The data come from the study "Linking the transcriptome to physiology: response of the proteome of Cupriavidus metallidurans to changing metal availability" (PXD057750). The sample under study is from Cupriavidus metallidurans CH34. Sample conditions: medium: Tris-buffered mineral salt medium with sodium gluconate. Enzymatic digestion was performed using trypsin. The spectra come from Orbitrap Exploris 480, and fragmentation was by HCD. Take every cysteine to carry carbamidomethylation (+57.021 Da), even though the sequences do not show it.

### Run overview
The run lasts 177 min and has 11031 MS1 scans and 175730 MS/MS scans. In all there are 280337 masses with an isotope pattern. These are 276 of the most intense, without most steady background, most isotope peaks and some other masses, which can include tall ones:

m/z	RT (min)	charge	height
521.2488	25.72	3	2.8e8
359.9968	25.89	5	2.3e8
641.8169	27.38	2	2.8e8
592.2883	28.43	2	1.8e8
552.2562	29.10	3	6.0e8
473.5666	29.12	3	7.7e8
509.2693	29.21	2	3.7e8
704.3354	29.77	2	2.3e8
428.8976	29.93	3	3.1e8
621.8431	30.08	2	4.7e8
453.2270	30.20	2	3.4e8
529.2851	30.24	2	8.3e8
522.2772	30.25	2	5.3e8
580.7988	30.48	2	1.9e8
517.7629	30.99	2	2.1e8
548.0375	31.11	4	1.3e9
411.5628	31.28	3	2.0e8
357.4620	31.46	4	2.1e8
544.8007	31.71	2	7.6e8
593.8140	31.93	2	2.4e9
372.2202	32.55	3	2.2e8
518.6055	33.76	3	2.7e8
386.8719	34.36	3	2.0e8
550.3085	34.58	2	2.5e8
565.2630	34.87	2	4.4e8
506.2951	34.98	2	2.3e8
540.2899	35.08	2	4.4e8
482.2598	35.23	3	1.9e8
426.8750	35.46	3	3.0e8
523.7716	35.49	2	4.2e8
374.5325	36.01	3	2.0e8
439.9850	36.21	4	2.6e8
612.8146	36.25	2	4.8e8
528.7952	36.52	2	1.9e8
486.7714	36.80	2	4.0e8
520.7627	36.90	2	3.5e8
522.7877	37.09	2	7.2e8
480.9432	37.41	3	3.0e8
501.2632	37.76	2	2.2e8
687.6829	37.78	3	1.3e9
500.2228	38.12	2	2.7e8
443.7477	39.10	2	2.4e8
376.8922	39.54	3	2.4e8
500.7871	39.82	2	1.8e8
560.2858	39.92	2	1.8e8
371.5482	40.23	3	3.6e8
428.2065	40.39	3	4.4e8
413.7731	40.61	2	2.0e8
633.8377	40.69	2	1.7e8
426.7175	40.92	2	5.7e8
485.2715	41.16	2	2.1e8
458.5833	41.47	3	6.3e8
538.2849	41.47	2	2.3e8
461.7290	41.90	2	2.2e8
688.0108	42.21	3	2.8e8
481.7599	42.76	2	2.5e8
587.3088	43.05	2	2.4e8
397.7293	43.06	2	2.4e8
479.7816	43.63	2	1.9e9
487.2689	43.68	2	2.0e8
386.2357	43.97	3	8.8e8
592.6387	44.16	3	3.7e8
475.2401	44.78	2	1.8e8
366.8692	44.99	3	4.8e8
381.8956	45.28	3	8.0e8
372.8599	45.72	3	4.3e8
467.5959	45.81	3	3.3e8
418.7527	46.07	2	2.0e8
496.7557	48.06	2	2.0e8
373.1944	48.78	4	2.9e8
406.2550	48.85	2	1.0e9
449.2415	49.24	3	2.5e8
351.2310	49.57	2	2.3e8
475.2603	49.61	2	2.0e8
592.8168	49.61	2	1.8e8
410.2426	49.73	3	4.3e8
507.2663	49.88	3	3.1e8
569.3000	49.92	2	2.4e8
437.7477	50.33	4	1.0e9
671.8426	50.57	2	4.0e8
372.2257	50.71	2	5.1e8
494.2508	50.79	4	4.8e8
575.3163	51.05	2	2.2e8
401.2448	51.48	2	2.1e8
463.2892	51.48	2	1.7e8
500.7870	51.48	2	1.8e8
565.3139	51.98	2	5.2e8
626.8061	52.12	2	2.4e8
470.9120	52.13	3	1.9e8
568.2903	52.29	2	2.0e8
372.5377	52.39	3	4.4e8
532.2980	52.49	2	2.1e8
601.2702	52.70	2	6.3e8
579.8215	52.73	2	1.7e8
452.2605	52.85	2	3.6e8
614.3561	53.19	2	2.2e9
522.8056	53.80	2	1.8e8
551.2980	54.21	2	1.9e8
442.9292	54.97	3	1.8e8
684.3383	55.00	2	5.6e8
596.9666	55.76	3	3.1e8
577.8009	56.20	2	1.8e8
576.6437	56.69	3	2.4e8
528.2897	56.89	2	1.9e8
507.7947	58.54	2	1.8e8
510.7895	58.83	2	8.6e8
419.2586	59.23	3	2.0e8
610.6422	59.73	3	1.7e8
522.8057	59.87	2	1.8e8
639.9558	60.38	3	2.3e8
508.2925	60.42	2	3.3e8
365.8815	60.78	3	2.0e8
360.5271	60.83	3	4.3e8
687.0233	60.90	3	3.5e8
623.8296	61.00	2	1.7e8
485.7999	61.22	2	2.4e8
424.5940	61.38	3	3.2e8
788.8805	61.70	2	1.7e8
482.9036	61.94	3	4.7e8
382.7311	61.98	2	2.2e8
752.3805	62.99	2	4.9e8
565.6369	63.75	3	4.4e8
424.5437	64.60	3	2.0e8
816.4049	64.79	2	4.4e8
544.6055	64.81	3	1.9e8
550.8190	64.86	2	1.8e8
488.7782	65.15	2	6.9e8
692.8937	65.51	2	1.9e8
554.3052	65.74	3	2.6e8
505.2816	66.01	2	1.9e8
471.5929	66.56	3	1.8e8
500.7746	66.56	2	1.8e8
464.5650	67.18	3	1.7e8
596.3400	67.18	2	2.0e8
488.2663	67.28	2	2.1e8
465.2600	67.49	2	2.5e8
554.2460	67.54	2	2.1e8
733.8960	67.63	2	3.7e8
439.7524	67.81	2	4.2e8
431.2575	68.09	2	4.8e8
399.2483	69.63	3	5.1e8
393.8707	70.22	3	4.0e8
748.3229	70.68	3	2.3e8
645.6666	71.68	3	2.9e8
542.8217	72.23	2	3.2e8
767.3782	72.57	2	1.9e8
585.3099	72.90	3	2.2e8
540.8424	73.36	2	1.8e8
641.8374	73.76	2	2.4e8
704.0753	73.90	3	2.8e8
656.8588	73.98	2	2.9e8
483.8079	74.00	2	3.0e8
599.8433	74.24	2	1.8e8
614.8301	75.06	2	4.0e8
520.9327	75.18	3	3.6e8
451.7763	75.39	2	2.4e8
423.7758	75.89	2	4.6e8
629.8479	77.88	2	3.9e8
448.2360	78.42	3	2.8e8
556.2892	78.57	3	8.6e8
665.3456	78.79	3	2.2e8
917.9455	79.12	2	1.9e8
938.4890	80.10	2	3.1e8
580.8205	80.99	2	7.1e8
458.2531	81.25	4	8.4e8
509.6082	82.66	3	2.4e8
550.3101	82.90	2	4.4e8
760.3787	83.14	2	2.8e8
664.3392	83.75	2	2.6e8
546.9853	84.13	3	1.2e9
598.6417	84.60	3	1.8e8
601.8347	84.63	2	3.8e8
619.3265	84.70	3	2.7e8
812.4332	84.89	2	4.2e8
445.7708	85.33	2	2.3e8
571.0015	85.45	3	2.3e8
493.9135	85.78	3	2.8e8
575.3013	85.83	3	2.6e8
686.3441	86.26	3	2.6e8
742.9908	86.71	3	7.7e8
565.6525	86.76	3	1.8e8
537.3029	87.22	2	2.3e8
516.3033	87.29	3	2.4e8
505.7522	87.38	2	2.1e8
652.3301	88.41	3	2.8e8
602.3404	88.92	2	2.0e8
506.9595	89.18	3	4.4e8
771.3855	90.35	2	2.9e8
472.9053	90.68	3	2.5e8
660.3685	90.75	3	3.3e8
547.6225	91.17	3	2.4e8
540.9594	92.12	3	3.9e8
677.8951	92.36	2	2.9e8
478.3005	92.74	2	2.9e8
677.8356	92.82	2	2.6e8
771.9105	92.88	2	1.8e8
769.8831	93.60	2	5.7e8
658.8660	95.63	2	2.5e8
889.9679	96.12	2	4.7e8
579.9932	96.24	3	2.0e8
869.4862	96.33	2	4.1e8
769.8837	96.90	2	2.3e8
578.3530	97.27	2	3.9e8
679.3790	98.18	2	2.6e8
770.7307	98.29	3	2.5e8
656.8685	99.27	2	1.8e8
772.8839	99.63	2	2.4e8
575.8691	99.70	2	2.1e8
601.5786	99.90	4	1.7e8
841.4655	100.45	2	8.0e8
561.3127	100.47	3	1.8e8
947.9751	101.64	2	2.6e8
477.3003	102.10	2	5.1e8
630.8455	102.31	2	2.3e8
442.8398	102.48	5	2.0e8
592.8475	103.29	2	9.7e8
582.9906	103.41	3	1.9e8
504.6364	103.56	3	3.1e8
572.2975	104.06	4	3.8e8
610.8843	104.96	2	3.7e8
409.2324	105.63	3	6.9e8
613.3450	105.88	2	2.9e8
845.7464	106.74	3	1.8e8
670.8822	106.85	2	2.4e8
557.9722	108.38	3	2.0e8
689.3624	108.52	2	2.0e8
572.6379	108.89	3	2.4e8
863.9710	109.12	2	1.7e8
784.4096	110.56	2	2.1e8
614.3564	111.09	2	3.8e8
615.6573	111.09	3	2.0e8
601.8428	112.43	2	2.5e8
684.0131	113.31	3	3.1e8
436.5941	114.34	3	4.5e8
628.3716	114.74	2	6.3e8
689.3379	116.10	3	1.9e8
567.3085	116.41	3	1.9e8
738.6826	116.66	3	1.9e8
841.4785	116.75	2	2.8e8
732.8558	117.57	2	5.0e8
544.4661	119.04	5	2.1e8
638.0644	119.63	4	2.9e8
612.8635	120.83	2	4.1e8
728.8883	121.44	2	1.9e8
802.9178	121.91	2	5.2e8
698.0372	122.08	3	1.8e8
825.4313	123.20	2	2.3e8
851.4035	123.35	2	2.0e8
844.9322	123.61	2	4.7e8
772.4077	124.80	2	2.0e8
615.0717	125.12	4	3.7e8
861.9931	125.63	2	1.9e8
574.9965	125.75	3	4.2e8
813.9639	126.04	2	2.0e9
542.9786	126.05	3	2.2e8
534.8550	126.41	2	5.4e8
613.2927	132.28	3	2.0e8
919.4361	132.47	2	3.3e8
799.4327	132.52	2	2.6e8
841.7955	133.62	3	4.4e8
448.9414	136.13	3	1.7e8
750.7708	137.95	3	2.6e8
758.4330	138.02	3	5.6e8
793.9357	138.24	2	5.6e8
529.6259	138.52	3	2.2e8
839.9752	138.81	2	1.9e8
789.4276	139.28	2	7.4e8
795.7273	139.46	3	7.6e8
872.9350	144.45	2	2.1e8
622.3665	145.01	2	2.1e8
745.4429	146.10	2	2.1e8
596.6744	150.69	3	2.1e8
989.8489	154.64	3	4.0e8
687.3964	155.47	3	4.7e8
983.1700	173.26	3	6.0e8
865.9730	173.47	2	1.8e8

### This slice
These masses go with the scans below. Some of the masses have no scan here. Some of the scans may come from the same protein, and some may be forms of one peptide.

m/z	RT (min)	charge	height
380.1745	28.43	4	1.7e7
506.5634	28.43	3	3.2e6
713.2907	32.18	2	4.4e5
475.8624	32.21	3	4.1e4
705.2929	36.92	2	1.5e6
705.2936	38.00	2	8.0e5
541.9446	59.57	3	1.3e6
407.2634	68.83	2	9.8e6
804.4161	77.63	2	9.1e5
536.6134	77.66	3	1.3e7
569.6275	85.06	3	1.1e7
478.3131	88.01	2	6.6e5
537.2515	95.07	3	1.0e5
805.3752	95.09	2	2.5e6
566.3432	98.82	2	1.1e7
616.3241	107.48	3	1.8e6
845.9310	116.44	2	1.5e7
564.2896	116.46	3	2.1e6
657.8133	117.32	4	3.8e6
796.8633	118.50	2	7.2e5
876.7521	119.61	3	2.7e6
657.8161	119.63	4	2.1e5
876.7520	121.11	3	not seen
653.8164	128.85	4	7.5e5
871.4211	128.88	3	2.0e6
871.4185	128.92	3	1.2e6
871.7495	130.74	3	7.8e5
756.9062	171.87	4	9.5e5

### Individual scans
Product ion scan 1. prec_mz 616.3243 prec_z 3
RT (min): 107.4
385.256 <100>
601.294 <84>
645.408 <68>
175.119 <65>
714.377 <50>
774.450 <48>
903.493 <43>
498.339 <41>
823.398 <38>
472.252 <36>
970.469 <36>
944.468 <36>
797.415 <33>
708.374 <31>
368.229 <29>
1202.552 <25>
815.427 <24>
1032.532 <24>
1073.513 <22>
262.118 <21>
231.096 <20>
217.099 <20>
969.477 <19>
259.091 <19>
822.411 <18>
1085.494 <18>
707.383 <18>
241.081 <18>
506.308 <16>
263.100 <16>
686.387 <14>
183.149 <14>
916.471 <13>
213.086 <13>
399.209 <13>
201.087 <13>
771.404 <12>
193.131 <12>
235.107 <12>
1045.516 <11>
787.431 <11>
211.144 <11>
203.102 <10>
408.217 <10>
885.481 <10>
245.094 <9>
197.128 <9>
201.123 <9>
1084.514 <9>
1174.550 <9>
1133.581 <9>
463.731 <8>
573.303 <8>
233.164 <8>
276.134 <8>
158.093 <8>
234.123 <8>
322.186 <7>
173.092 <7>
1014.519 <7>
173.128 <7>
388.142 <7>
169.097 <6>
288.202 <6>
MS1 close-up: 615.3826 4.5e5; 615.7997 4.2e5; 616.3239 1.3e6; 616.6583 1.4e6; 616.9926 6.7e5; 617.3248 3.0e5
Best match: RLSDELTEEEFLPLR
Reliability: 0.99
Source protein: Sulfite reductase, beta subunit (Hemoprotein with two 4Fe-4S domains) (cysI, Q1LJI7)
Peak annotations: y1-NH3 (158.093), int(LS-CO) (173.128), y1 (175.119), int(LP-CO) (183.149), y3 2+ (193.131), int(LS) (201.123), int(TE-CO) (203.102), int(LP) (211.144), int(TE-H2O) (213.086), int(TE) (231.096), int(EE-H2O) (241.081), int(EE) (259.091), y2 (288.202), y3-NH3 (368.229), y3 (385.256), b7-H2O 2+ (399.209), b7 2+ (408.217), b8-H2O 2+ (463.731), b4 (472.252), y4 (498.339), b5 (601.294), y5 (645.408), a6 (686.387), b6 (714.377), y6 (774.450), a7 (787.431), b7-H2O (797.415), b7 (815.427), y7-H2O (885.481), y7 (903.493), a8 (916.471), b8 (944.468), y8-H2O (1014.519), y8 (1032.532), a9 (1045.516), b9 (1073.513), y9 (1133.581), a10 (1174.550), b10 (1202.552)
Likely co-fragmented peptide: FNFDSNALFR, charge 2, m/z 615.80; its peaks: b2 (262.118), y2 (322.186), y4 (506.308), y6 (707.383), y7 (822.411), y8 (969.477)

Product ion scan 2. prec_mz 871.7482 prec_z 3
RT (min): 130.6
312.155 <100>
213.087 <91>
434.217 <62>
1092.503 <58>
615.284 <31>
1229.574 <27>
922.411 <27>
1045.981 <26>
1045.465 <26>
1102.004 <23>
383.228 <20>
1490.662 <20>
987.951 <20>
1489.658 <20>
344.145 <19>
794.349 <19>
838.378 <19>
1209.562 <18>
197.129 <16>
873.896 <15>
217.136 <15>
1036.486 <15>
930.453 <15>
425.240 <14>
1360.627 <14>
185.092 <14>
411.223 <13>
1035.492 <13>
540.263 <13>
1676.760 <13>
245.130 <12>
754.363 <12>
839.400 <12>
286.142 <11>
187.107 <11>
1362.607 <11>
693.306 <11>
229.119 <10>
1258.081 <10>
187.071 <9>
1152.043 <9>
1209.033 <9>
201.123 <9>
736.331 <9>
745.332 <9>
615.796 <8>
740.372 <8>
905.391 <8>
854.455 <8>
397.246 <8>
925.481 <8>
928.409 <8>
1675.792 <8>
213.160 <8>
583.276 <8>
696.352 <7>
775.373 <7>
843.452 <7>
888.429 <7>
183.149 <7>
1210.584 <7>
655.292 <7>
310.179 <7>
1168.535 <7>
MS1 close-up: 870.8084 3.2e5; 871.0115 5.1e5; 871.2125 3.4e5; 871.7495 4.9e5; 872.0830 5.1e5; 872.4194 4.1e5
Best match: VPDVLDDLASVEMHGIQTSGN[Deamidated]CVR
Reliability: 0.98
Source protein: Sulfite reductase, beta subunit (Hemoprotein with two 4Fe-4S domains) (cysI, Q1LJI7)
Peak annotations: int(PD-CO) (185.092), int(SV) (187.107), b2 (197.129), int(LD-CO) (201.123), int(PD) (213.087), int(VL) (213.160), int(LD) (229.119), b3 (312.155), int(LDD) (344.145), a4 (383.228), b4 (411.223), int(PDVL) (425.240), y3 (434.217), int(PDVLD) (540.263), y11 2+ (615.284), int(PDVLDD) (655.292), y6 (693.306), y13-H2O 2+ (736.331), y13 2+ (745.332), b7 (754.363), y7 (794.349), y15 2+ (838.378), y16 2+ (873.896), y8-NH3 (905.391), y8 (922.411), y17 2+ (930.453), y18 2+ (987.951), y9 (1035.492), y19 2+ (1045.465), y10 (1092.503), y20 2+ (1102.004), y22 2+ (1209.033), y11 (1229.574), y12 (1360.627), y13 (1489.658), y13 isotope (1490.662)

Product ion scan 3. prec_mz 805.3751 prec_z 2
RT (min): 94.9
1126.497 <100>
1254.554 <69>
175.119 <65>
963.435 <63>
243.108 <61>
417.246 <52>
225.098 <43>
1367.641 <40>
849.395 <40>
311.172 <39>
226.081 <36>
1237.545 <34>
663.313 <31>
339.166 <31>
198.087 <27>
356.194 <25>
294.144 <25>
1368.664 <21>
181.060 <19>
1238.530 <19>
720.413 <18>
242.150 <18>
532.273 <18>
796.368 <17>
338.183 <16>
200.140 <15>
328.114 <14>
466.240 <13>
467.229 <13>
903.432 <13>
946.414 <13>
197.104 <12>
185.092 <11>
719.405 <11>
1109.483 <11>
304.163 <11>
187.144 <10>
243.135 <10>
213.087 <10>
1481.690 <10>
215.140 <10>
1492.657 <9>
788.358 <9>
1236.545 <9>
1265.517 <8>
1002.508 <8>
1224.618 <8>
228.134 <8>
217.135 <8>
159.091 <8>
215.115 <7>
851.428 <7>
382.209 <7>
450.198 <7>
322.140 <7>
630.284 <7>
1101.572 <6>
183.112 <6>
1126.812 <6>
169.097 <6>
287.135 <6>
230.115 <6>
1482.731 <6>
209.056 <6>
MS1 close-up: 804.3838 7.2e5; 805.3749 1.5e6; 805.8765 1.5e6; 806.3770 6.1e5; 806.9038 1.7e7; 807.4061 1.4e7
Best match: QNIQYNWMDLER
Reliability: 0.99
Source protein: Sulfite reductase, beta subunit (Hemoprotein with two 4Fe-4S domains) (cysI, Q1LJI7)
Peak annotations: W immonium (159.091), y1 (175.119), int(NI-CO) (200.140), a2 (215.115), int(LE-CO) (215.140), b2-H2O (225.098), b2-NH3 (226.081), int(NI) (228.134), int(IQ) (242.150), b2 (243.108), int(LE) (243.135), y2-NH3 (287.135), y2 (304.163), b3-H2O (338.183), b3-NH3 (339.166), b3 (356.194), y3 (417.246), b4-H2O (466.240), b4-NH3 (467.229), y4 (532.273), b5-NH3 (630.284), y5 (663.313), prec-H2O 2+ (796.368), y6 (849.395), y7-NH3 (946.414), y7 (963.435), y8-NH3 (1109.483), y8 (1126.497), y9-H2O (1236.545), y9-NH3 (1237.545), y9 (1254.554), y10 (1367.641), y11 (1481.690)

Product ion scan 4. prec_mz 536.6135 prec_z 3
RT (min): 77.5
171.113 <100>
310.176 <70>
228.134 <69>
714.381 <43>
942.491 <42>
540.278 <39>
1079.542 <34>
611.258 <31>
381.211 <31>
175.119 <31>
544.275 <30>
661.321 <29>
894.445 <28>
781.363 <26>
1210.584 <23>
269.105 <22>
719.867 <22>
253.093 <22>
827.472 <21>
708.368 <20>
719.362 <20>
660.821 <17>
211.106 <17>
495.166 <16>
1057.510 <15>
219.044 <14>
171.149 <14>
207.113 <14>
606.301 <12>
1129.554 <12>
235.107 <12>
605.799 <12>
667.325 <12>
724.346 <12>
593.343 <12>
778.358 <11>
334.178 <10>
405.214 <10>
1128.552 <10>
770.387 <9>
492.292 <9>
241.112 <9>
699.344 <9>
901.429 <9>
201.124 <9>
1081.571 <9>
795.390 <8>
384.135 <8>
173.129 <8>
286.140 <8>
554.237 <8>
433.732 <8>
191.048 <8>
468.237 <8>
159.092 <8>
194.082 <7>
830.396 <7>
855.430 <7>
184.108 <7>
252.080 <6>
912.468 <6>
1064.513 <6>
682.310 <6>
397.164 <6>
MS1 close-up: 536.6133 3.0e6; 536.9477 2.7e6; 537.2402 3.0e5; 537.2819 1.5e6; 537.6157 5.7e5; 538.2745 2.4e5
Best match: AVVQMHDIGIYAYK
Reliability: 0.99
Source protein: Sulfite reductase, beta subunit (Hemoprotein with two 4Fe-4S domains) (cysI, Q1LJI7)
Peak annotations: b2 (171.113), int(YA-CO) (207.113), int(VQ) (228.134), int(YA) (235.107), int(MH-CO) (241.112), int(HD) (253.093), int(MH) (269.105), int(DIG) (286.140), y2 (310.176), int(GIY) (334.178), y3 (381.211), int(MHD) (384.135), int(QMH) (397.164), int(GIYA) (405.214), y9 2+ (540.278), y4 (544.275), y10 2+ (605.799), y10 2+ isotope (606.301), y11-H2O 2+ (660.821), y11-NH3 2+ (661.321), y6 (714.381), y12 2+ (719.362), y12 2+ isotope (719.867), b7 (781.363), y7 (827.472), b8 (894.445), y8 (942.491), y9 (1079.542), y10 (1210.584)

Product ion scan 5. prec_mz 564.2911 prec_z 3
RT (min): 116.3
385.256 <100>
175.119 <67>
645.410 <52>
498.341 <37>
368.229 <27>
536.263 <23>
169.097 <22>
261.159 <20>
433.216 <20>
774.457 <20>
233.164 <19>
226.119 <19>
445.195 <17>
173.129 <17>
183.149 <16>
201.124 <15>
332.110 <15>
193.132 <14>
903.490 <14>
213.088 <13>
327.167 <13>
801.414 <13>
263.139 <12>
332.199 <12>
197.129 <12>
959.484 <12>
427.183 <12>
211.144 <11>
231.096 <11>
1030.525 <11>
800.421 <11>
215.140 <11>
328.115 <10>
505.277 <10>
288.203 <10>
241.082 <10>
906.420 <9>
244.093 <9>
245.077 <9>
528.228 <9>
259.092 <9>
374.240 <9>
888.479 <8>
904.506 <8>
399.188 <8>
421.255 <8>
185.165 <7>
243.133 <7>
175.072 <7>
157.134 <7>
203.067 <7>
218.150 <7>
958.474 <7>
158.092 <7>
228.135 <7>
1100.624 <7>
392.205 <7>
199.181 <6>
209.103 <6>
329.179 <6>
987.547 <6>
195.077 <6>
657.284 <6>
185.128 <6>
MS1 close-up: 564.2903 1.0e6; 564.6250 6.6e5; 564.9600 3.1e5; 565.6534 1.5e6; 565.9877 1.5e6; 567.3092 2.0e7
Relative to scan 1, the neutral mass is about 156.10 Da lighter. Shared peaks include scan 1's y1, y2, y3, y3 2+, y4, y5, y6 and y7. Moved by the same mass: scan 1's b5 to 445.195 (b4 here).
Best match: LSDELTEEEFLPLR
Reliability: 0.99
Source protein: Sulfite reductase, beta subunit (Hemoprotein with two 4Fe-4S domains) (cysI, Q1LJI7)
Peak annotations: y1-NH3 (158.092), a2 (173.129), int(SD-CO) (175.072), y1 (175.119), int(LP-CO) (183.149), y3 2+ (193.132), int(LT-H2O) (197.129), b2 (201.124), int(SD) (203.067), int(LP) (211.144), int(TE-H2O) (213.088), int(LT) (215.140), int(TE) (231.096), int(FL-CO) (233.164), int(EE-H2O) (241.082), int(EL) (243.133), int(DE) (245.077), int(EE) (259.092), int(FL) (261.159), y2 (288.203), int(SDE) (332.110), y3-NH3 (368.229), y3 (385.256), b4-H2O (427.183), b4 (445.195), y4 (498.341), y5 (645.410), y6 (774.457), y7 (903.490)

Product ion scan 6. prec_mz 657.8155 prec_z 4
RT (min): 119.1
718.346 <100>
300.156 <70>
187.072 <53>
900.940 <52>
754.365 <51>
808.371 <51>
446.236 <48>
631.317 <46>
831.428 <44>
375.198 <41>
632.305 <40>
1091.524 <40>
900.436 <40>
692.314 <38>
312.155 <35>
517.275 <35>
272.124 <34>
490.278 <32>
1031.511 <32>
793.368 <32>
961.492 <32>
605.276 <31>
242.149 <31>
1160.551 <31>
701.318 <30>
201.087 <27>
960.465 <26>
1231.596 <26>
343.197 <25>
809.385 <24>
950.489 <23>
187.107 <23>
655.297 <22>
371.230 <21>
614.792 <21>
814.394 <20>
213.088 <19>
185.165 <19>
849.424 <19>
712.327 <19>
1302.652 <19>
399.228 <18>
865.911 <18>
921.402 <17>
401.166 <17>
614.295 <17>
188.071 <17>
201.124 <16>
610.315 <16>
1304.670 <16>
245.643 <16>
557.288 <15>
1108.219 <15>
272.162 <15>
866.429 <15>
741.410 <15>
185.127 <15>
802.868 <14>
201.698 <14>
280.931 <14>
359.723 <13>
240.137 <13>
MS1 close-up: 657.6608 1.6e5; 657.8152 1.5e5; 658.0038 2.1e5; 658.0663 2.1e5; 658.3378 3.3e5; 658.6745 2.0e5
Best match: VPDVLDDLASVEM[Oxidation]HGIQTSGNCVR
Reliability: 0.90
Source protein: Sulfite reductase, beta subunit (Hemoprotein with two 4Fe-4S domains) (cysI, Q1LJI7)
Peak annotations: b3 (312.155), y5 (605.276), y11 2+ (614.792), y6 (692.314), b7 (754.365), y7 (793.368), b8-H2O (849.424), y8 (921.402), b18-NH3 2+ (960.465), y10 (1091.524)
Likely co-fragmented peptide: GELVSAIAAEAELSNAAAER, charge 3, m/z 658.00; its peaks: b2 (187.072), b3 (300.156), y3 (375.198), y4 (446.236), y5 (517.275), y6 (631.317), y7 (718.346), b8 (741.410), y8 (831.428), y10 (1031.511), y11 (1160.551), y12 (1231.596)

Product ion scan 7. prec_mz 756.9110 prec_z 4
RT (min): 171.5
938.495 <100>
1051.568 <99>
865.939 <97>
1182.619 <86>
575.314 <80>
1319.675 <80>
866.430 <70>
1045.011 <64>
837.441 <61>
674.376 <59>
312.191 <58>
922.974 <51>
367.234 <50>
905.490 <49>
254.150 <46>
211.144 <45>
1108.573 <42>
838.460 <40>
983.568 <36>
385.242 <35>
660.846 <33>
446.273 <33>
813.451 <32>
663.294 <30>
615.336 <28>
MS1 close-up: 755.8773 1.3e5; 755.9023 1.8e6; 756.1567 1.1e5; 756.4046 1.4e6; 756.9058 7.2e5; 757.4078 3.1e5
Best match: TPILGTIIKEDLPWQHMLTYVESAIR
Reliability: 0.90
Source protein: Sulfite reductase, beta subunit (Hemoprotein with two 4Fe-4S domains) (cysI, Q1LJI7)
Peak annotations: int(PI) (211.144), b3 (312.191), int(ILGT) (385.242), y4 (446.273), y5 (575.314), y6 (674.376), y7 (837.441), y14 2+ (865.939), y8 (938.495), y9 (1051.568), y18 2+ (1108.573), y10 (1182.619), y11 (1319.675)

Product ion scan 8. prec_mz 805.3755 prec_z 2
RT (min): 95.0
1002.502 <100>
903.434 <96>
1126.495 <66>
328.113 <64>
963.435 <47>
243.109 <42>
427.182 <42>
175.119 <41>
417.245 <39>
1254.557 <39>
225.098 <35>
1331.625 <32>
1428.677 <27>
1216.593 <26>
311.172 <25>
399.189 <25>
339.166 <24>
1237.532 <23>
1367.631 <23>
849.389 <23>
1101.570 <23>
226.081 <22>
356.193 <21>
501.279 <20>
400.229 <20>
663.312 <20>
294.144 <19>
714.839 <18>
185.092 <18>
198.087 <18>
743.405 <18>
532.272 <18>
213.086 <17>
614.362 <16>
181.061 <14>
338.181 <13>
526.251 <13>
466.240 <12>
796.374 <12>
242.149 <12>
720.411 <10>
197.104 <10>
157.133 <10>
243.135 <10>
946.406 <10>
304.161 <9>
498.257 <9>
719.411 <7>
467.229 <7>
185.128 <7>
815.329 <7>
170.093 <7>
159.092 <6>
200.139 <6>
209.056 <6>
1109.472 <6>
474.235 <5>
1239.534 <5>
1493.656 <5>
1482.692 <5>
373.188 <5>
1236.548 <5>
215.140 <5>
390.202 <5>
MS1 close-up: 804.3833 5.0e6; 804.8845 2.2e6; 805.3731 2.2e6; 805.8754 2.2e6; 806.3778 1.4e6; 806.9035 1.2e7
Same precursor as scan 3 and at about the same time. The peaks in common include that scan's y3, y4, y5, y6, y7, y8, y9 and y10.
Best match: QNIQYNWMDLER
Reliability: 0.99
Source protein: Sulfite reductase, beta subunit (Hemoprotein with two 4Fe-4S domains) (cysI, Q1LJI7)
Peak annotations: W immonium (159.092), y1 (175.119), int(LE-CO) (215.140), b2-H2O (225.098), b2-NH3 (226.081), int(IQ) (242.149), b2 (243.109), int(LE) (243.135), y2 (304.161), b3-H2O (338.181), b3-NH3 (339.166), b3 (356.193), y3 (417.245), b4-H2O (466.240), b4-NH3 (467.229), y4 (532.272), y5 (663.312), prec-H2O 2+ (796.374), y6 (849.389), y7-NH3 (946.406), y7 (963.435), y8-NH3 (1109.472), y8 (1126.495), y9-H2O (1236.548), y9-NH3 (1237.532), y9 (1254.557), y10 (1367.631)

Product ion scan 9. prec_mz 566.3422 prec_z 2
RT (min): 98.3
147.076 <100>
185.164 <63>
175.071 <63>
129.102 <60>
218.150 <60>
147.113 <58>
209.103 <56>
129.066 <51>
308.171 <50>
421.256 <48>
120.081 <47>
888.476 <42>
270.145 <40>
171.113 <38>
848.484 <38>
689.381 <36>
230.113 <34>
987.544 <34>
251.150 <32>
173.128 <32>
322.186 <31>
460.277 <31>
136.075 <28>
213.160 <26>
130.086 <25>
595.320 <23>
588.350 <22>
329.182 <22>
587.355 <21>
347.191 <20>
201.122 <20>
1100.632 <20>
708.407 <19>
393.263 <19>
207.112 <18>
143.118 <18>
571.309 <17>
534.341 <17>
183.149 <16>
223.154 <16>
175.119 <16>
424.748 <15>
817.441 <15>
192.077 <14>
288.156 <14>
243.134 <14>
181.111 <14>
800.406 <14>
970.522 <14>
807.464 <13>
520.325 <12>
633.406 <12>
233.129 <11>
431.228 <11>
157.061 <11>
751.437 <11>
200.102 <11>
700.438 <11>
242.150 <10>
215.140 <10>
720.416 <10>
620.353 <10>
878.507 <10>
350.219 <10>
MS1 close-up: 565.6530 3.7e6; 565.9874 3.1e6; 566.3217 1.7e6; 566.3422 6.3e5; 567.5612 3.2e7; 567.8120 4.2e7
Best match: VAIPYGLLASK
Reliability: 0.90
Source protein: Sulfite reductase, beta subunit (Hemoprotein with two 4Fe-4S domains) (cysI, Q1LJI7)
Peak annotations: y1-H2O (129.102), y1-NH3 (130.086), Y immonium (136.075), a2 (143.118), y1 (147.113), b2 (171.113), y3-NH3 (288.156), y8 2+ (424.748), y7 (751.437), y8 (848.484)
Likely co-fragmented peptide: SSLVAHLVAQTQLEAK, charge 3, m/z 565.65; its peaks: b2 (175.071), y2 (218.150), y3 (347.191), y4 (460.277), b6 (595.320), y6 (689.381), b7 (708.407), y7 (817.441), b9 (878.507), y8 (888.476), y9 (987.544), y10 (1100.632)

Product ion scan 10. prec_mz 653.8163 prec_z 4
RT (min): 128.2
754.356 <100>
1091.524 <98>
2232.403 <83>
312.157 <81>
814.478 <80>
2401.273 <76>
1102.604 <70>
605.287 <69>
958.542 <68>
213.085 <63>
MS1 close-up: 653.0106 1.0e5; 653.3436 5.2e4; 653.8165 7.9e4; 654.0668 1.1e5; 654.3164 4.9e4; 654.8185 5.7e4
Compared with scan 2, the neutral mass is about 0.99 Da lighter. The peaks in common include that scan's b3 and b7. Moved by the same mass: that scan's y10 to 1091.524.
Best match: VPDVLDDLASVEMHGIQTSGNCVR
Reliability: 0.60
Source protein: Sulfite reductase, beta subunit (Hemoprotein with two 4Fe-4S domains) (cysI, Q1LJI7), if the peptide is right
Peak annotations: b3 (312.157), y5 (605.287), b7 (754.356), y10 (1091.524)

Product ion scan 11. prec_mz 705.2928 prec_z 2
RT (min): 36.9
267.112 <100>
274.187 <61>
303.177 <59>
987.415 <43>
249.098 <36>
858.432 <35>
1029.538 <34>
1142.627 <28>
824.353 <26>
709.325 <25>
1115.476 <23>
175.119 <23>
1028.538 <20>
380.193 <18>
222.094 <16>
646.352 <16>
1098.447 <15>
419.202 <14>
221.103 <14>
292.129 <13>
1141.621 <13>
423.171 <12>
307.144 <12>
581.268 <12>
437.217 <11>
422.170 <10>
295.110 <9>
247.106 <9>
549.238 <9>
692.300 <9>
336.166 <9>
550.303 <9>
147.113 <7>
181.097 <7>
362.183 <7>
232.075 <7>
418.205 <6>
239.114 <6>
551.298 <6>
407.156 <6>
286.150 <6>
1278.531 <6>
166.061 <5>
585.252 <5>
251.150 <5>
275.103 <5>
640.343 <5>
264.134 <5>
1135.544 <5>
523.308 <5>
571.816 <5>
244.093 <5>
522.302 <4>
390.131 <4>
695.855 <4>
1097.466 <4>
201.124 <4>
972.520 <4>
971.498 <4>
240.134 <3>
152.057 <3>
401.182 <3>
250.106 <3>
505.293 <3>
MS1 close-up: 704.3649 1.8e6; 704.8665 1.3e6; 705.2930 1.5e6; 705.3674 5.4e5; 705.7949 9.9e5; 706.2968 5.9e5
Best match: MYQYDQYDQR
Reliability: 0.99
Source protein: Sulfite reductase, beta subunit (Hemoprotein with two 4Fe-4S domains) (cysI, Q1LJI7)
Peak annotations: y1 (175.119), int(DQ) (244.093), int(YQ-CO) (264.134), y2-NH3 (286.150), int(YQ) (292.129), b2 (295.110), y2 (303.177), y3-NH3 (401.182), int(QYD) (407.156), y3 (418.205), b3 (423.171), y8-H2O 2+ (549.238), y4 (581.268), y5-NH3 (692.300), y5 (709.325), y6 (824.353), y7 (987.415), y8-H2O (1097.466), y8-NH3 (1098.447), y8 (1115.476), y9 (1278.531)

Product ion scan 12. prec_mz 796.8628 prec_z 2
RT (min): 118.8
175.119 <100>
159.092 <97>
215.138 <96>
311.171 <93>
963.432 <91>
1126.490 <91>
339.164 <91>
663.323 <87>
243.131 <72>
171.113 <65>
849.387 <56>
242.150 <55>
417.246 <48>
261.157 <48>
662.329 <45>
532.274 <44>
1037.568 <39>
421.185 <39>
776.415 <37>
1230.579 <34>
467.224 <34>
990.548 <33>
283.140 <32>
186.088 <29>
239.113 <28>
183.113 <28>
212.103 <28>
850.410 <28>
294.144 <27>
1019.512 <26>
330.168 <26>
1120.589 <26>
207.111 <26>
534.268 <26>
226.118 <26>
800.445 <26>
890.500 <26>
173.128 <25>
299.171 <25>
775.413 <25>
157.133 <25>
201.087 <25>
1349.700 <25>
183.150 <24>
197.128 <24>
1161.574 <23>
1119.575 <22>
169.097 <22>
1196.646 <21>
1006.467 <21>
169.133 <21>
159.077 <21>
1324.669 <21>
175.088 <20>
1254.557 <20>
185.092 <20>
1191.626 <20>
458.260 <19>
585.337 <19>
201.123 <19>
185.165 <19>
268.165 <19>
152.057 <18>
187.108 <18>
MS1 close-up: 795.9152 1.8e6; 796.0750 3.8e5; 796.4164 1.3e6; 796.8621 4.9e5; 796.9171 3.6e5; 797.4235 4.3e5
Against scan 3, the neutral mass is about 17.02 Da lighter. Shared peaks include that scan's y1, y3, y4, y5, y6, y7, y8 and y9. Moved by the same mass: scan 3's b3 to 339.164.
Best match: [Gln->pyro-Glu]-QNIQYNWMDLER
Reliability: 0.99
Source protein: Sulfite reductase, beta subunit (Hemoprotein with two 4Fe-4S domains) (cysI, Q1LJI7)
Peak annotations: W immonium (159.092), y1 (175.119), a3 (311.171), b3 (339.164), y3 (417.246), b4 (467.224), y4 (532.274), y5 (663.323), y6 (849.387), y7 (963.432), y8 (1126.490), y9 (1254.557)

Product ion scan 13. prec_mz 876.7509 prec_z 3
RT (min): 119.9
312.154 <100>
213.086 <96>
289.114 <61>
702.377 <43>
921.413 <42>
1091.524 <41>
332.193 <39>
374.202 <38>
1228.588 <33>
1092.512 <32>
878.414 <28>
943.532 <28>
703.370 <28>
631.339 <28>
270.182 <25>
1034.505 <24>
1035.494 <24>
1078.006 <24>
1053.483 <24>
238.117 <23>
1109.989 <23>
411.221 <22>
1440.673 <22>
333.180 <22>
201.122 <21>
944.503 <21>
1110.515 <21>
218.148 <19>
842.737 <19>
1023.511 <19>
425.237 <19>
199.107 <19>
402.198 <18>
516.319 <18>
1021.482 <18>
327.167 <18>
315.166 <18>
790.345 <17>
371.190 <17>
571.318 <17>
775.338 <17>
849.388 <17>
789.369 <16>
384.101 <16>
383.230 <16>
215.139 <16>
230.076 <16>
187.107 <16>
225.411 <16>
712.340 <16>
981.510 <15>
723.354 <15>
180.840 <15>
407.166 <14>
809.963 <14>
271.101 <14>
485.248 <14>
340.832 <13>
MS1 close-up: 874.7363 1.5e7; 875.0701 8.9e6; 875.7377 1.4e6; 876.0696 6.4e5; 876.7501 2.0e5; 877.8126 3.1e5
The same neutral mass as scan 6, in a different charge state. The peaks in common include scan 6's b3, y8 and y10.
Best match: VPDVLDDLASVEM[Oxidation]HGIQTSGNCVR
Reliability: 0.90
Source protein: Sulfite reductase, beta subunit (Hemoprotein with two 4Fe-4S domains) (cysI, Q1LJI7)
Peak annotations: b3 (312.154), a4 (383.230), b4 (411.221), y7-H2O (775.338), y8 (921.413), y9 (1034.505), y10 (1091.524), y11 (1228.588)

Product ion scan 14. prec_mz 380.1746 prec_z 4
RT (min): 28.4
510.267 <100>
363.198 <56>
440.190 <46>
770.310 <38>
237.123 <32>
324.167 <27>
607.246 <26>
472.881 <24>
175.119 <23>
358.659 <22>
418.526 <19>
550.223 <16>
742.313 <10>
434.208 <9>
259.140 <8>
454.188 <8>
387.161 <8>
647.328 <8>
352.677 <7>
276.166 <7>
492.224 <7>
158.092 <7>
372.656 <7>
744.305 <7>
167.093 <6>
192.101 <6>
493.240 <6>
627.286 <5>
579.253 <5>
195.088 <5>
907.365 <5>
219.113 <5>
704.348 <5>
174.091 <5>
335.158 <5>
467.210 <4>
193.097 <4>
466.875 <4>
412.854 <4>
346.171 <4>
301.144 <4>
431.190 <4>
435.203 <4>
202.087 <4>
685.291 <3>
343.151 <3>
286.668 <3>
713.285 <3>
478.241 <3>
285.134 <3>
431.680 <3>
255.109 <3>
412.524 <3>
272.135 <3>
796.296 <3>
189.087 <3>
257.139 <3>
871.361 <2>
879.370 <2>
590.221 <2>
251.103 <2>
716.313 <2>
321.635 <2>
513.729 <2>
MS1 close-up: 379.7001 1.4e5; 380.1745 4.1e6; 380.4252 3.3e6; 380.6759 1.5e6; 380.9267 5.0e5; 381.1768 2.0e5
Best match: TYDRDYGHFSTR
Reliability: 0.99
Source protein: Sulfite reductase, beta subunit (Hemoprotein with two 4Fe-4S domains) (cysI, Q1LJI7)
Peak annotations: y1-NH3 (158.092), int(GH-CO) (167.093), y1 (175.119), int(ST) (189.087), int(GH) (195.088), a2 (237.123), int(HF-CO) (257.139), y2-NH3 (259.140), int(DR) (272.135), y2 (276.166), int(HF) (285.134), y5 2+ (324.167), y3-NH3 (346.171), y6 2+ (352.677), y3 (363.198), int(DRD) (387.161), y10 3+ (418.526), y7 2+ (434.208), y11 3+ (472.881), y4-NH3 (493.240), y4 (510.267), int(YDRD) (550.223), y10 2+ (627.286), y5 (647.328), y6 (704.348), b7 (871.361)

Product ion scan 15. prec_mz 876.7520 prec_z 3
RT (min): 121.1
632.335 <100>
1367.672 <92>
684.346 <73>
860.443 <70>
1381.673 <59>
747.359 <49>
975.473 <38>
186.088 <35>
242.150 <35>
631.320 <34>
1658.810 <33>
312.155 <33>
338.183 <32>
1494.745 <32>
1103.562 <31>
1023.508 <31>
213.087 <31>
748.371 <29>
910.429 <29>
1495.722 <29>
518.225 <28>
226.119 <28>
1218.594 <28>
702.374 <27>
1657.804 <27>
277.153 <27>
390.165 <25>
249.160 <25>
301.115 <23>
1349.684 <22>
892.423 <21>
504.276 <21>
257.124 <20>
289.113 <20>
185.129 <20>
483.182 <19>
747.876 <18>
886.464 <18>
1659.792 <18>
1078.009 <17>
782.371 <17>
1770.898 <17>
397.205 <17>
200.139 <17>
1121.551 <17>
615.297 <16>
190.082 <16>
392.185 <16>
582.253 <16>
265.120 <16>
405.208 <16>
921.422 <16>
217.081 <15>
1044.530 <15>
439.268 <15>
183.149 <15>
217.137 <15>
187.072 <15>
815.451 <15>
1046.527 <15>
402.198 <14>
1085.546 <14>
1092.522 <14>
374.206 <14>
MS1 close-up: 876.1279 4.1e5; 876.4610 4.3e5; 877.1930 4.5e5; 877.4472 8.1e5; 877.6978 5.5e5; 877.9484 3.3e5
Best match: VPDVLDDLASVEM[Oxidation]HGIQTSGNCVR
Reliability: 0.60
Source protein: Sulfite reductase, beta subunit (Hemoprotein with two 4Fe-4S domains) (cysI, Q1LJI7), if the peptide is right
Peak annotations: b3 (312.155), y8 (921.422)

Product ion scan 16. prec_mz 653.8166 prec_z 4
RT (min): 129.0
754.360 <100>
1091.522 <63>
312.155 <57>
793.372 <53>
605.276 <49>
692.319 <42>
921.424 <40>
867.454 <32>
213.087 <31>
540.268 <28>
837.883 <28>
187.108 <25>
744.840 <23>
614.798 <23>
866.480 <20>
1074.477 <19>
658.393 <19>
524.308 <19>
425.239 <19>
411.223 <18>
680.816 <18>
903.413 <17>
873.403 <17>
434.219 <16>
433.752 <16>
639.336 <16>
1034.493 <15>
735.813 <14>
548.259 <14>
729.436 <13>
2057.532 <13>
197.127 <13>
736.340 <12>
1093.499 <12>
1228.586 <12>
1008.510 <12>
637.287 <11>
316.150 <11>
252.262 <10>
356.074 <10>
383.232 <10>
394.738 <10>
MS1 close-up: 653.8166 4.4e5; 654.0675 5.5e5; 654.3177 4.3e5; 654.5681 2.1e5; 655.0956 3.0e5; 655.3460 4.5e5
Against scan 2, this peptide measures about 0.99 Da lighter. The peaks in common include scan 2's b2, b3, b4, b7 and y3. Moved by the same mass: scan 2's y6 to 692.319, y7 to 793.372, y8 to 921.424, y9 to 1034.493, y10 to 1091.522.
Best match: VPDVLDDLASVEMHGIQTSGNCVR
Reliability: 0.98
Source protein: Sulfite reductase, beta subunit (Hemoprotein with two 4Fe-4S domains) (cysI, Q1LJI7)
Peak annotations: int(SV) (187.108), b2 (197.127), int(PD) (213.087), b3 (312.155), int(SVE) (316.150), b4 (411.223), int(PDVL) (425.239), y3 (434.219), b5 (524.308), int(PDVLD) (540.268), y4 (548.259), y5 (605.276), y11 2+ (614.798), b6 (639.336), y6 (692.319), b7-H2O (736.340), y13 2+ (744.840), b7 (754.360), y7 (793.372), y15 2+ (837.883), b8 (867.454), y16 2+ (873.403), y8-H2O (903.413), y8 (921.424), y9 (1034.493), y10 (1091.522), y11 (1228.586)

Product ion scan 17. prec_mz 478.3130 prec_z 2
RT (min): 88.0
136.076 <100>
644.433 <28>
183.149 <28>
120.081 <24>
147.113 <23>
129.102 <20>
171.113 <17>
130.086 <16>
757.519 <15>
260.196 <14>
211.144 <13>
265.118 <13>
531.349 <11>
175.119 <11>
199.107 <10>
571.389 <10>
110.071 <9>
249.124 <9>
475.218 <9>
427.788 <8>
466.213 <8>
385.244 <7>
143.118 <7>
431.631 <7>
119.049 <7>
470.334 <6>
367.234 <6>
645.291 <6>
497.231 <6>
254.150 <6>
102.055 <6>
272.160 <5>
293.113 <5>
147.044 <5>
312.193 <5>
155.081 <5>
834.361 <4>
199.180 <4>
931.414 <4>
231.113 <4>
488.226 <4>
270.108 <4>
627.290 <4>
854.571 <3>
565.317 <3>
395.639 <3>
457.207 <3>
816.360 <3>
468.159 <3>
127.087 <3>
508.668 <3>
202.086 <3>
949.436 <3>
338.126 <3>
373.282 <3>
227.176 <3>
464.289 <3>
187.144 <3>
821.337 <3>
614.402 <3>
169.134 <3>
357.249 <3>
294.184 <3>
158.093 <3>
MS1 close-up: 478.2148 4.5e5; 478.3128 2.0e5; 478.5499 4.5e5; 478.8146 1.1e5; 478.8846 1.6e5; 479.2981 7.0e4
Best match: TPILGTIIK
Reliability: 0.99
Source protein: Sulfite reductase, beta subunit (Hemoprotein with two 4Fe-4S domains) (cysI, Q1LJI7)
Peak annotations: y1-H2O (129.102), y1-NH3 (130.086), y1 (147.113), a2 (171.113), b2 (199.107), int(LGT-H2O) (254.150), y2 (260.196), int(LGT) (272.160), b3-H2O (294.184), b3 (312.193), y3 (373.282), int(ILGT) (385.244), y8 2+ (427.788), b5-H2O (464.289), y5 (531.349), y6 (644.433), y7 (757.519), y8 (854.571)

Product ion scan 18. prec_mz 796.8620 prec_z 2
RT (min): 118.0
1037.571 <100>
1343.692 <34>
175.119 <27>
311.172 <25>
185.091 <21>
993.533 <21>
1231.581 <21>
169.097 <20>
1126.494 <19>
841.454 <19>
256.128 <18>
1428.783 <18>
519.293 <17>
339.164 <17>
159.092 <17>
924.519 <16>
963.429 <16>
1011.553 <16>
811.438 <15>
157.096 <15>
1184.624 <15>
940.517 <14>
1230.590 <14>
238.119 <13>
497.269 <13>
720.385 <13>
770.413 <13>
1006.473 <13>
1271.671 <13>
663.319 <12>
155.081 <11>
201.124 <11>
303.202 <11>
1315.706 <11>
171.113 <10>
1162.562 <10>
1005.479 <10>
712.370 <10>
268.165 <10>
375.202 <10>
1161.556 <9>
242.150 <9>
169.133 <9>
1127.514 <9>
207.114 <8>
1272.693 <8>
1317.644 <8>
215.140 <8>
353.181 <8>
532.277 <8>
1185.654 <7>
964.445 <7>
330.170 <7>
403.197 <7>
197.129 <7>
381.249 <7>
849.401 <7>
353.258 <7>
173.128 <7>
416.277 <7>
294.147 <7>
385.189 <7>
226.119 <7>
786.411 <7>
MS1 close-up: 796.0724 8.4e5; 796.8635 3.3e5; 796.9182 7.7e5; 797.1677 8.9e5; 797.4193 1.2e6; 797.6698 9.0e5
Same precursor as scan 12. The peaks in common include scan 12's b3, y1, y4, y5, y6, y7 and y8.
Best match: [Gln->pyro-Glu]-QNIQYNWMDLER
Reliability: 0.99
Source protein: Sulfite reductase, beta subunit (Hemoprotein with two 4Fe-4S domains) (cysI, Q1LJI7)
Peak annotations: W immonium (159.092), y1 (175.119), a3 (311.172), b3 (339.164), y4 (532.277), y5 (663.319), y6 (849.401), y7 (963.429), y8 (1126.494)

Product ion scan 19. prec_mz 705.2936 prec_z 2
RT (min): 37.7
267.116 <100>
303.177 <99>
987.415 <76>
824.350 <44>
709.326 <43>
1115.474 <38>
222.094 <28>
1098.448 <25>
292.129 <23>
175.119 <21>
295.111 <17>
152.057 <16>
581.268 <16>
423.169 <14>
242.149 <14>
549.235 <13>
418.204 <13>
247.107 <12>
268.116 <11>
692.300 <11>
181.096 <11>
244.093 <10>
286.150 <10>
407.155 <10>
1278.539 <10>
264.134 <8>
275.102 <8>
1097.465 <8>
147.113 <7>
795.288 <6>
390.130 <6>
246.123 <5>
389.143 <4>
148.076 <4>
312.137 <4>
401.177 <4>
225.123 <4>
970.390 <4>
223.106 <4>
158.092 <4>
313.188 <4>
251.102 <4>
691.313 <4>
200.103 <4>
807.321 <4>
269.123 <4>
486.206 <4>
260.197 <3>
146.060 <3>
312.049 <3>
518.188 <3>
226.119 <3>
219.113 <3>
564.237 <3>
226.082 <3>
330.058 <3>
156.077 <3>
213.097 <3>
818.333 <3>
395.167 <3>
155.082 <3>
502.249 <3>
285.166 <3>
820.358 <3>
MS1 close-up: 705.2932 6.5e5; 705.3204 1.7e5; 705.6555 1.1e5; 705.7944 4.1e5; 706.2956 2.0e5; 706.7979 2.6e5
Same precursor as scan 11. Shared peaks include that scan's y2, y3, y4, y5, y6, y7, y8 and y9.
Best match: MYQYDQYDQR
Reliability: 0.99
Source protein: Sulfite reductase, beta subunit (Hemoprotein with two 4Fe-4S domains) (cysI, Q1LJI7)
Peak annotations: y1-NH3 (158.092), y1 (175.119), int(DQ) (244.093), int(YQ-CO) (264.134), a2 (267.116), y2-H2O (285.166), y2-NH3 (286.150), int(YQ) (292.129), b2 (295.111), y2 (303.177), y3-NH3 (401.177), int(QYD) (407.155), y3 (418.204), b3 (423.169), y8-H2O 2+ (549.235), y4-NH3 (564.237), y4 (581.268), y5-H2O (691.313), y5-NH3 (692.300), y5 (709.326), y6-NH3 (807.321), y6 (824.350), y7-NH3 (970.390), y7 (987.415), y8-H2O (1097.465), y8-NH3 (1098.448), y8 (1115.474), y9 (1278.539)

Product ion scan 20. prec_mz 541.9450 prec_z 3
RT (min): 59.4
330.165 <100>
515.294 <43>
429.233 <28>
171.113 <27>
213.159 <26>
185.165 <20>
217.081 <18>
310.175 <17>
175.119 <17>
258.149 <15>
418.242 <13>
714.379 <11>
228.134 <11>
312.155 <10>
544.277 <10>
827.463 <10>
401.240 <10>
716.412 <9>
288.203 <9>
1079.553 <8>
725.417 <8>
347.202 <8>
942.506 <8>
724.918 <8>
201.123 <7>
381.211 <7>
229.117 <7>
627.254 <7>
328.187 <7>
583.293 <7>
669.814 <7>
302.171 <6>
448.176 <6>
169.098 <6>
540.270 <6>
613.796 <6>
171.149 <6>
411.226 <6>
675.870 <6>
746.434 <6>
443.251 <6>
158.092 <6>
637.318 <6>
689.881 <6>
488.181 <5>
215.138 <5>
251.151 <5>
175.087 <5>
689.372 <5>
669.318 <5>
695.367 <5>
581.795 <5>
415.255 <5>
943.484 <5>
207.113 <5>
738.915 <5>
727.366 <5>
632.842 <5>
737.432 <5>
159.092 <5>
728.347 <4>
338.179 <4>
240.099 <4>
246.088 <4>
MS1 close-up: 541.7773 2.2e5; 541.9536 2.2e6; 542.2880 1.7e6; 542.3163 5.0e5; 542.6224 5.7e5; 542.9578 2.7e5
Compared with scan 4, the neutral mass is about 15.99 Da heavier. Recurring here: scan 4's y2, y3, y4, y6, y7, y8, y9 and y9 2+. Shifted by that mass, divided by the ion's charge: that scan's y10 2+ to 613.796, y12 2+ to 727.366.
Best match: AVVQM[Oxidation]HDIGIYAYK
Reliability: 0.99
Source protein: Sulfite reductase, beta subunit (Hemoprotein with two 4Fe-4S domains) (cysI, Q1LJI7)
Peak annotations: b2 (171.113), y2 (310.175), y3 (381.211), y9 2+ (540.270), y4 (544.277), y10-CH4SO 2+ (581.795), y10 2+ (613.796), y11-NH3 2+ (669.318), y11-NH3 2+ isotope (669.814), y6 (714.379), y12 2+ (727.366), y7 (827.463), y8 (942.506), y9 (1079.553)

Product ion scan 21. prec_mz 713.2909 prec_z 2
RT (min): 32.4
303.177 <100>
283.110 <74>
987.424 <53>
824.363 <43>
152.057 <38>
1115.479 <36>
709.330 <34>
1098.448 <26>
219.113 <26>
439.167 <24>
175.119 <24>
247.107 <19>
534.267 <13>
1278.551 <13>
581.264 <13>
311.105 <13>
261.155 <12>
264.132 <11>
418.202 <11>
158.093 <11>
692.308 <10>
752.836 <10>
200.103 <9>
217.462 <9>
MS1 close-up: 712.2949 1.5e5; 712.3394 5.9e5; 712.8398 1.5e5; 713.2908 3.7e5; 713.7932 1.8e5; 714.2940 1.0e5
Against scan 19, the neutral mass is about 15.99 Da heavier. Shared peaks include that scan's y2, y3, y4, y5, y6, y7, y8 and y9. Shifted by that mass: that scan's b2 to 311.105, b3 to 439.167.
Best match: M[Oxidation]YQYDQYDQR
Reliability: 0.99
Source protein: Sulfite reductase, beta subunit (Hemoprotein with two 4Fe-4S domains) (cysI, Q1LJI7)
Peak annotations: y1-NH3 (158.093), y1 (175.119), b2-CH4SO (247.107), a2 (283.110), y2 (303.177), b2 (311.105), y3 (418.202), b3 (439.167), y4 (581.264), y5-NH3 (692.308), y5 (709.330), y6 (824.363), y7 (987.424), y8-NH3 (1098.448), y8 (1115.479), y9 (1278.551)

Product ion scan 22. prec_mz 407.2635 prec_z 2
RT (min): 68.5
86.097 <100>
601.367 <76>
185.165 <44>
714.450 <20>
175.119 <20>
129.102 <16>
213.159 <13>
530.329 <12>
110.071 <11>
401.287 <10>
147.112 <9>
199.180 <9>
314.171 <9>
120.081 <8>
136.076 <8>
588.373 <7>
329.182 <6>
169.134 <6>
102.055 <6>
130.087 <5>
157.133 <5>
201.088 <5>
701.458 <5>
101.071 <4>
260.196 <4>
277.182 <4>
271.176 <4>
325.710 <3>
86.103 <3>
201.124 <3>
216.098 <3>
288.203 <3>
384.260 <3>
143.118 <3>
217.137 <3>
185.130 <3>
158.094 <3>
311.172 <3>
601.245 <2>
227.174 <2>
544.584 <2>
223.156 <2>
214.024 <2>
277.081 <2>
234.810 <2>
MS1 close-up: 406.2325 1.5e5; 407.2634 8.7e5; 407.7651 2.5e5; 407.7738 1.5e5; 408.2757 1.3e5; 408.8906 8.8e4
Best match: VLAELLR
Reliability: 0.99
Source protein: Sulfite reductase, beta subunit (Hemoprotein with two 4Fe-4S domains) (cysI, Q1LJI7)
Peak annotations: L/I immonium (86.097), E immonium (102.055), int(LA-CO) (157.133), y1-NH3 (158.094), y1 (175.119), int(LA) (185.130), a2 (185.165), int(LL-CO) (199.180), int(AE) (201.088), b2 (213.159), int(LL) (227.174), y2-NH3 (271.176), y2 (288.203), int(LAE) (314.171), y3-NH3 (384.260), y3 (401.287), y4 (530.329), y5 (601.367), y6 (714.450)

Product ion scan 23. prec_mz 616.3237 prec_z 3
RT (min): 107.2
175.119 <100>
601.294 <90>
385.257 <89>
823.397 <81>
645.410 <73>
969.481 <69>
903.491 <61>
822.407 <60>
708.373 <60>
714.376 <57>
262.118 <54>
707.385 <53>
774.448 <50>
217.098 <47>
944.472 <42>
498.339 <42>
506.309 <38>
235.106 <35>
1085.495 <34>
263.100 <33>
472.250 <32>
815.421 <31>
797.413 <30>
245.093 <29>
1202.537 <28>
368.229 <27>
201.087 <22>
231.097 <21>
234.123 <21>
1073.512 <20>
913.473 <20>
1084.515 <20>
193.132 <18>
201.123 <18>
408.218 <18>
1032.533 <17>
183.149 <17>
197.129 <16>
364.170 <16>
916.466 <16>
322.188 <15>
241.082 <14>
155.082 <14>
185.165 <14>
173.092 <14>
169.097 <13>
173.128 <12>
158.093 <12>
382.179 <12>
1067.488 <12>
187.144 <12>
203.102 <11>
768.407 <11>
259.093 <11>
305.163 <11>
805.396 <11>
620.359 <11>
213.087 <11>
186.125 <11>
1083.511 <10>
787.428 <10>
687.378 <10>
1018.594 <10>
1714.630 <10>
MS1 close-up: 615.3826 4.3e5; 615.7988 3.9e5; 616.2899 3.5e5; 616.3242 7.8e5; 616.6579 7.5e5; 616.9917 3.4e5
The same precursor as scan 1 and at about the same time. Shared peaks include that scan's y1, y3, y3 2+, y4, y5, y6, y7 and y8.
Best match: RLSDELTEEEFLPLR
Reliability: 0.99
Source protein: Sulfite reductase, beta subunit (Hemoprotein with two 4Fe-4S domains) (cysI, Q1LJI7)
Peak annotations: y1-NH3 (158.093), int(LS-CO) (173.128), y1 (175.119), y3 2+ (193.132), int(LS) (201.123), int(TE-CO) (203.102), int(TE-H2O) (213.087), int(TE) (231.097), int(EE-H2O) (241.082), int(EE) (259.093), y3-NH3 (368.229), y3 (385.257), b7 2+ (408.218), b4 (472.250), y4 (498.339), b5 (601.294), y5 (645.410), b6 (714.376), y6 (774.448), a7 (787.428), b7-H2O (797.413), b7 (815.421), y7 (903.491), a8 (916.466), b8 (944.472), y8 (1032.533), b9 (1073.512), b10 (1202.537)
Likely co-fragmented peptide: FNFDSNALFR, charge 2, m/z 615.80; its peaks: b2 (262.118), y2 (322.188), y4 (506.309), y6 (707.385), y7 (822.407), y8 (969.481)

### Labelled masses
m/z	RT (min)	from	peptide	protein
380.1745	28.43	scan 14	TYDRDYGHFSTR	cysI
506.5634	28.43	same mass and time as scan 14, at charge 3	TYDRDYGHFSTR	cysI
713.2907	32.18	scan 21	M[Oxidation]YQYDQYDQR	cysI
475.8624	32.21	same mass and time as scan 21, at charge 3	M[Oxidation]YQYDQYDQR	cysI
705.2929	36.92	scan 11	MYQYDQYDQR	cysI
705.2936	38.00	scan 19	MYQYDQYDQR	cysI
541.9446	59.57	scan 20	AVVQM[Oxidation]HDIGIYAYK	cysI
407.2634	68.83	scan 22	VLAELLR	cysI
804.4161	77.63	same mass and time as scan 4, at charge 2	AVVQMHDIGIYAYK	cysI
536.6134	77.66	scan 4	AVVQMHDIGIYAYK	cysI
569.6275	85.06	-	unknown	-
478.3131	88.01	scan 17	TPILGTIIK	cysI
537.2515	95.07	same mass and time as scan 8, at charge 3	QNIQYNWMDLER	cysI
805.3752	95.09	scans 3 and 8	QNIQYNWMDLER	cysI
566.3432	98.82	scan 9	VAIPYGLLASK	cysI
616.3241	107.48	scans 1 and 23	RLSDELTEEEFLPLR	cysI
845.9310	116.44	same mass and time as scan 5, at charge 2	LSDELTEEEFLPLR	cysI
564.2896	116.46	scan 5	LSDELTEEEFLPLR	cysI
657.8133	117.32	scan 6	VPDVLDDLASVEM[Oxidation]HGIQTSGNCVR	cysI
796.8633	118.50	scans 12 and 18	[Gln->pyro-Glu]-QNIQYNWMDLER	cysI
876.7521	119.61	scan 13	VPDVLDDLASVEM[Oxidation]HGIQTSGNCVR	cysI
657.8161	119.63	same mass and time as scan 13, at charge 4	VPDVLDDLASVEM[Oxidation]HGIQTSGNCVR	cysI
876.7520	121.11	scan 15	VPDVLDDLASVEM[Oxidation]HGIQTSGNCVR (uncertain)	cysI, if the peptide is right
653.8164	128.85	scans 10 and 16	VPDVLDDLASVEMHGIQTSGNCVR	cysI
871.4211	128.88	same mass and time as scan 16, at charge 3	VPDVLDDLASVEMHGIQTSGNCVR	cysI
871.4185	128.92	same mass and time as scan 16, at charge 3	VPDVLDDLASVEMHGIQTSGNCVR	cysI
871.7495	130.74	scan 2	VPDVLDDLASVEMHGIQTSGN[Deamidated]CVR	cysI
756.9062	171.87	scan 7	TPILGTIIKEDLPWQHMLTYVESAIR	cysI

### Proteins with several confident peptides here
- Scans 1, 2, 3, 4, 5, 6, 7, 8, 9, 11, 12, 13, 14, 16, 17, 18, 19, 20, 21, 22 and 23: 11 peptides of Sulfite reductase, beta subunit (Hemoprotein with two 4Fe-4S domains) (cysI, Q1LJI7). These scans cover residues 1-10, 26-40, 56-66, 77-124, 144-150, 178-191 and 210-235 of its 560 residues. Scans 10 and 15 may belong here too.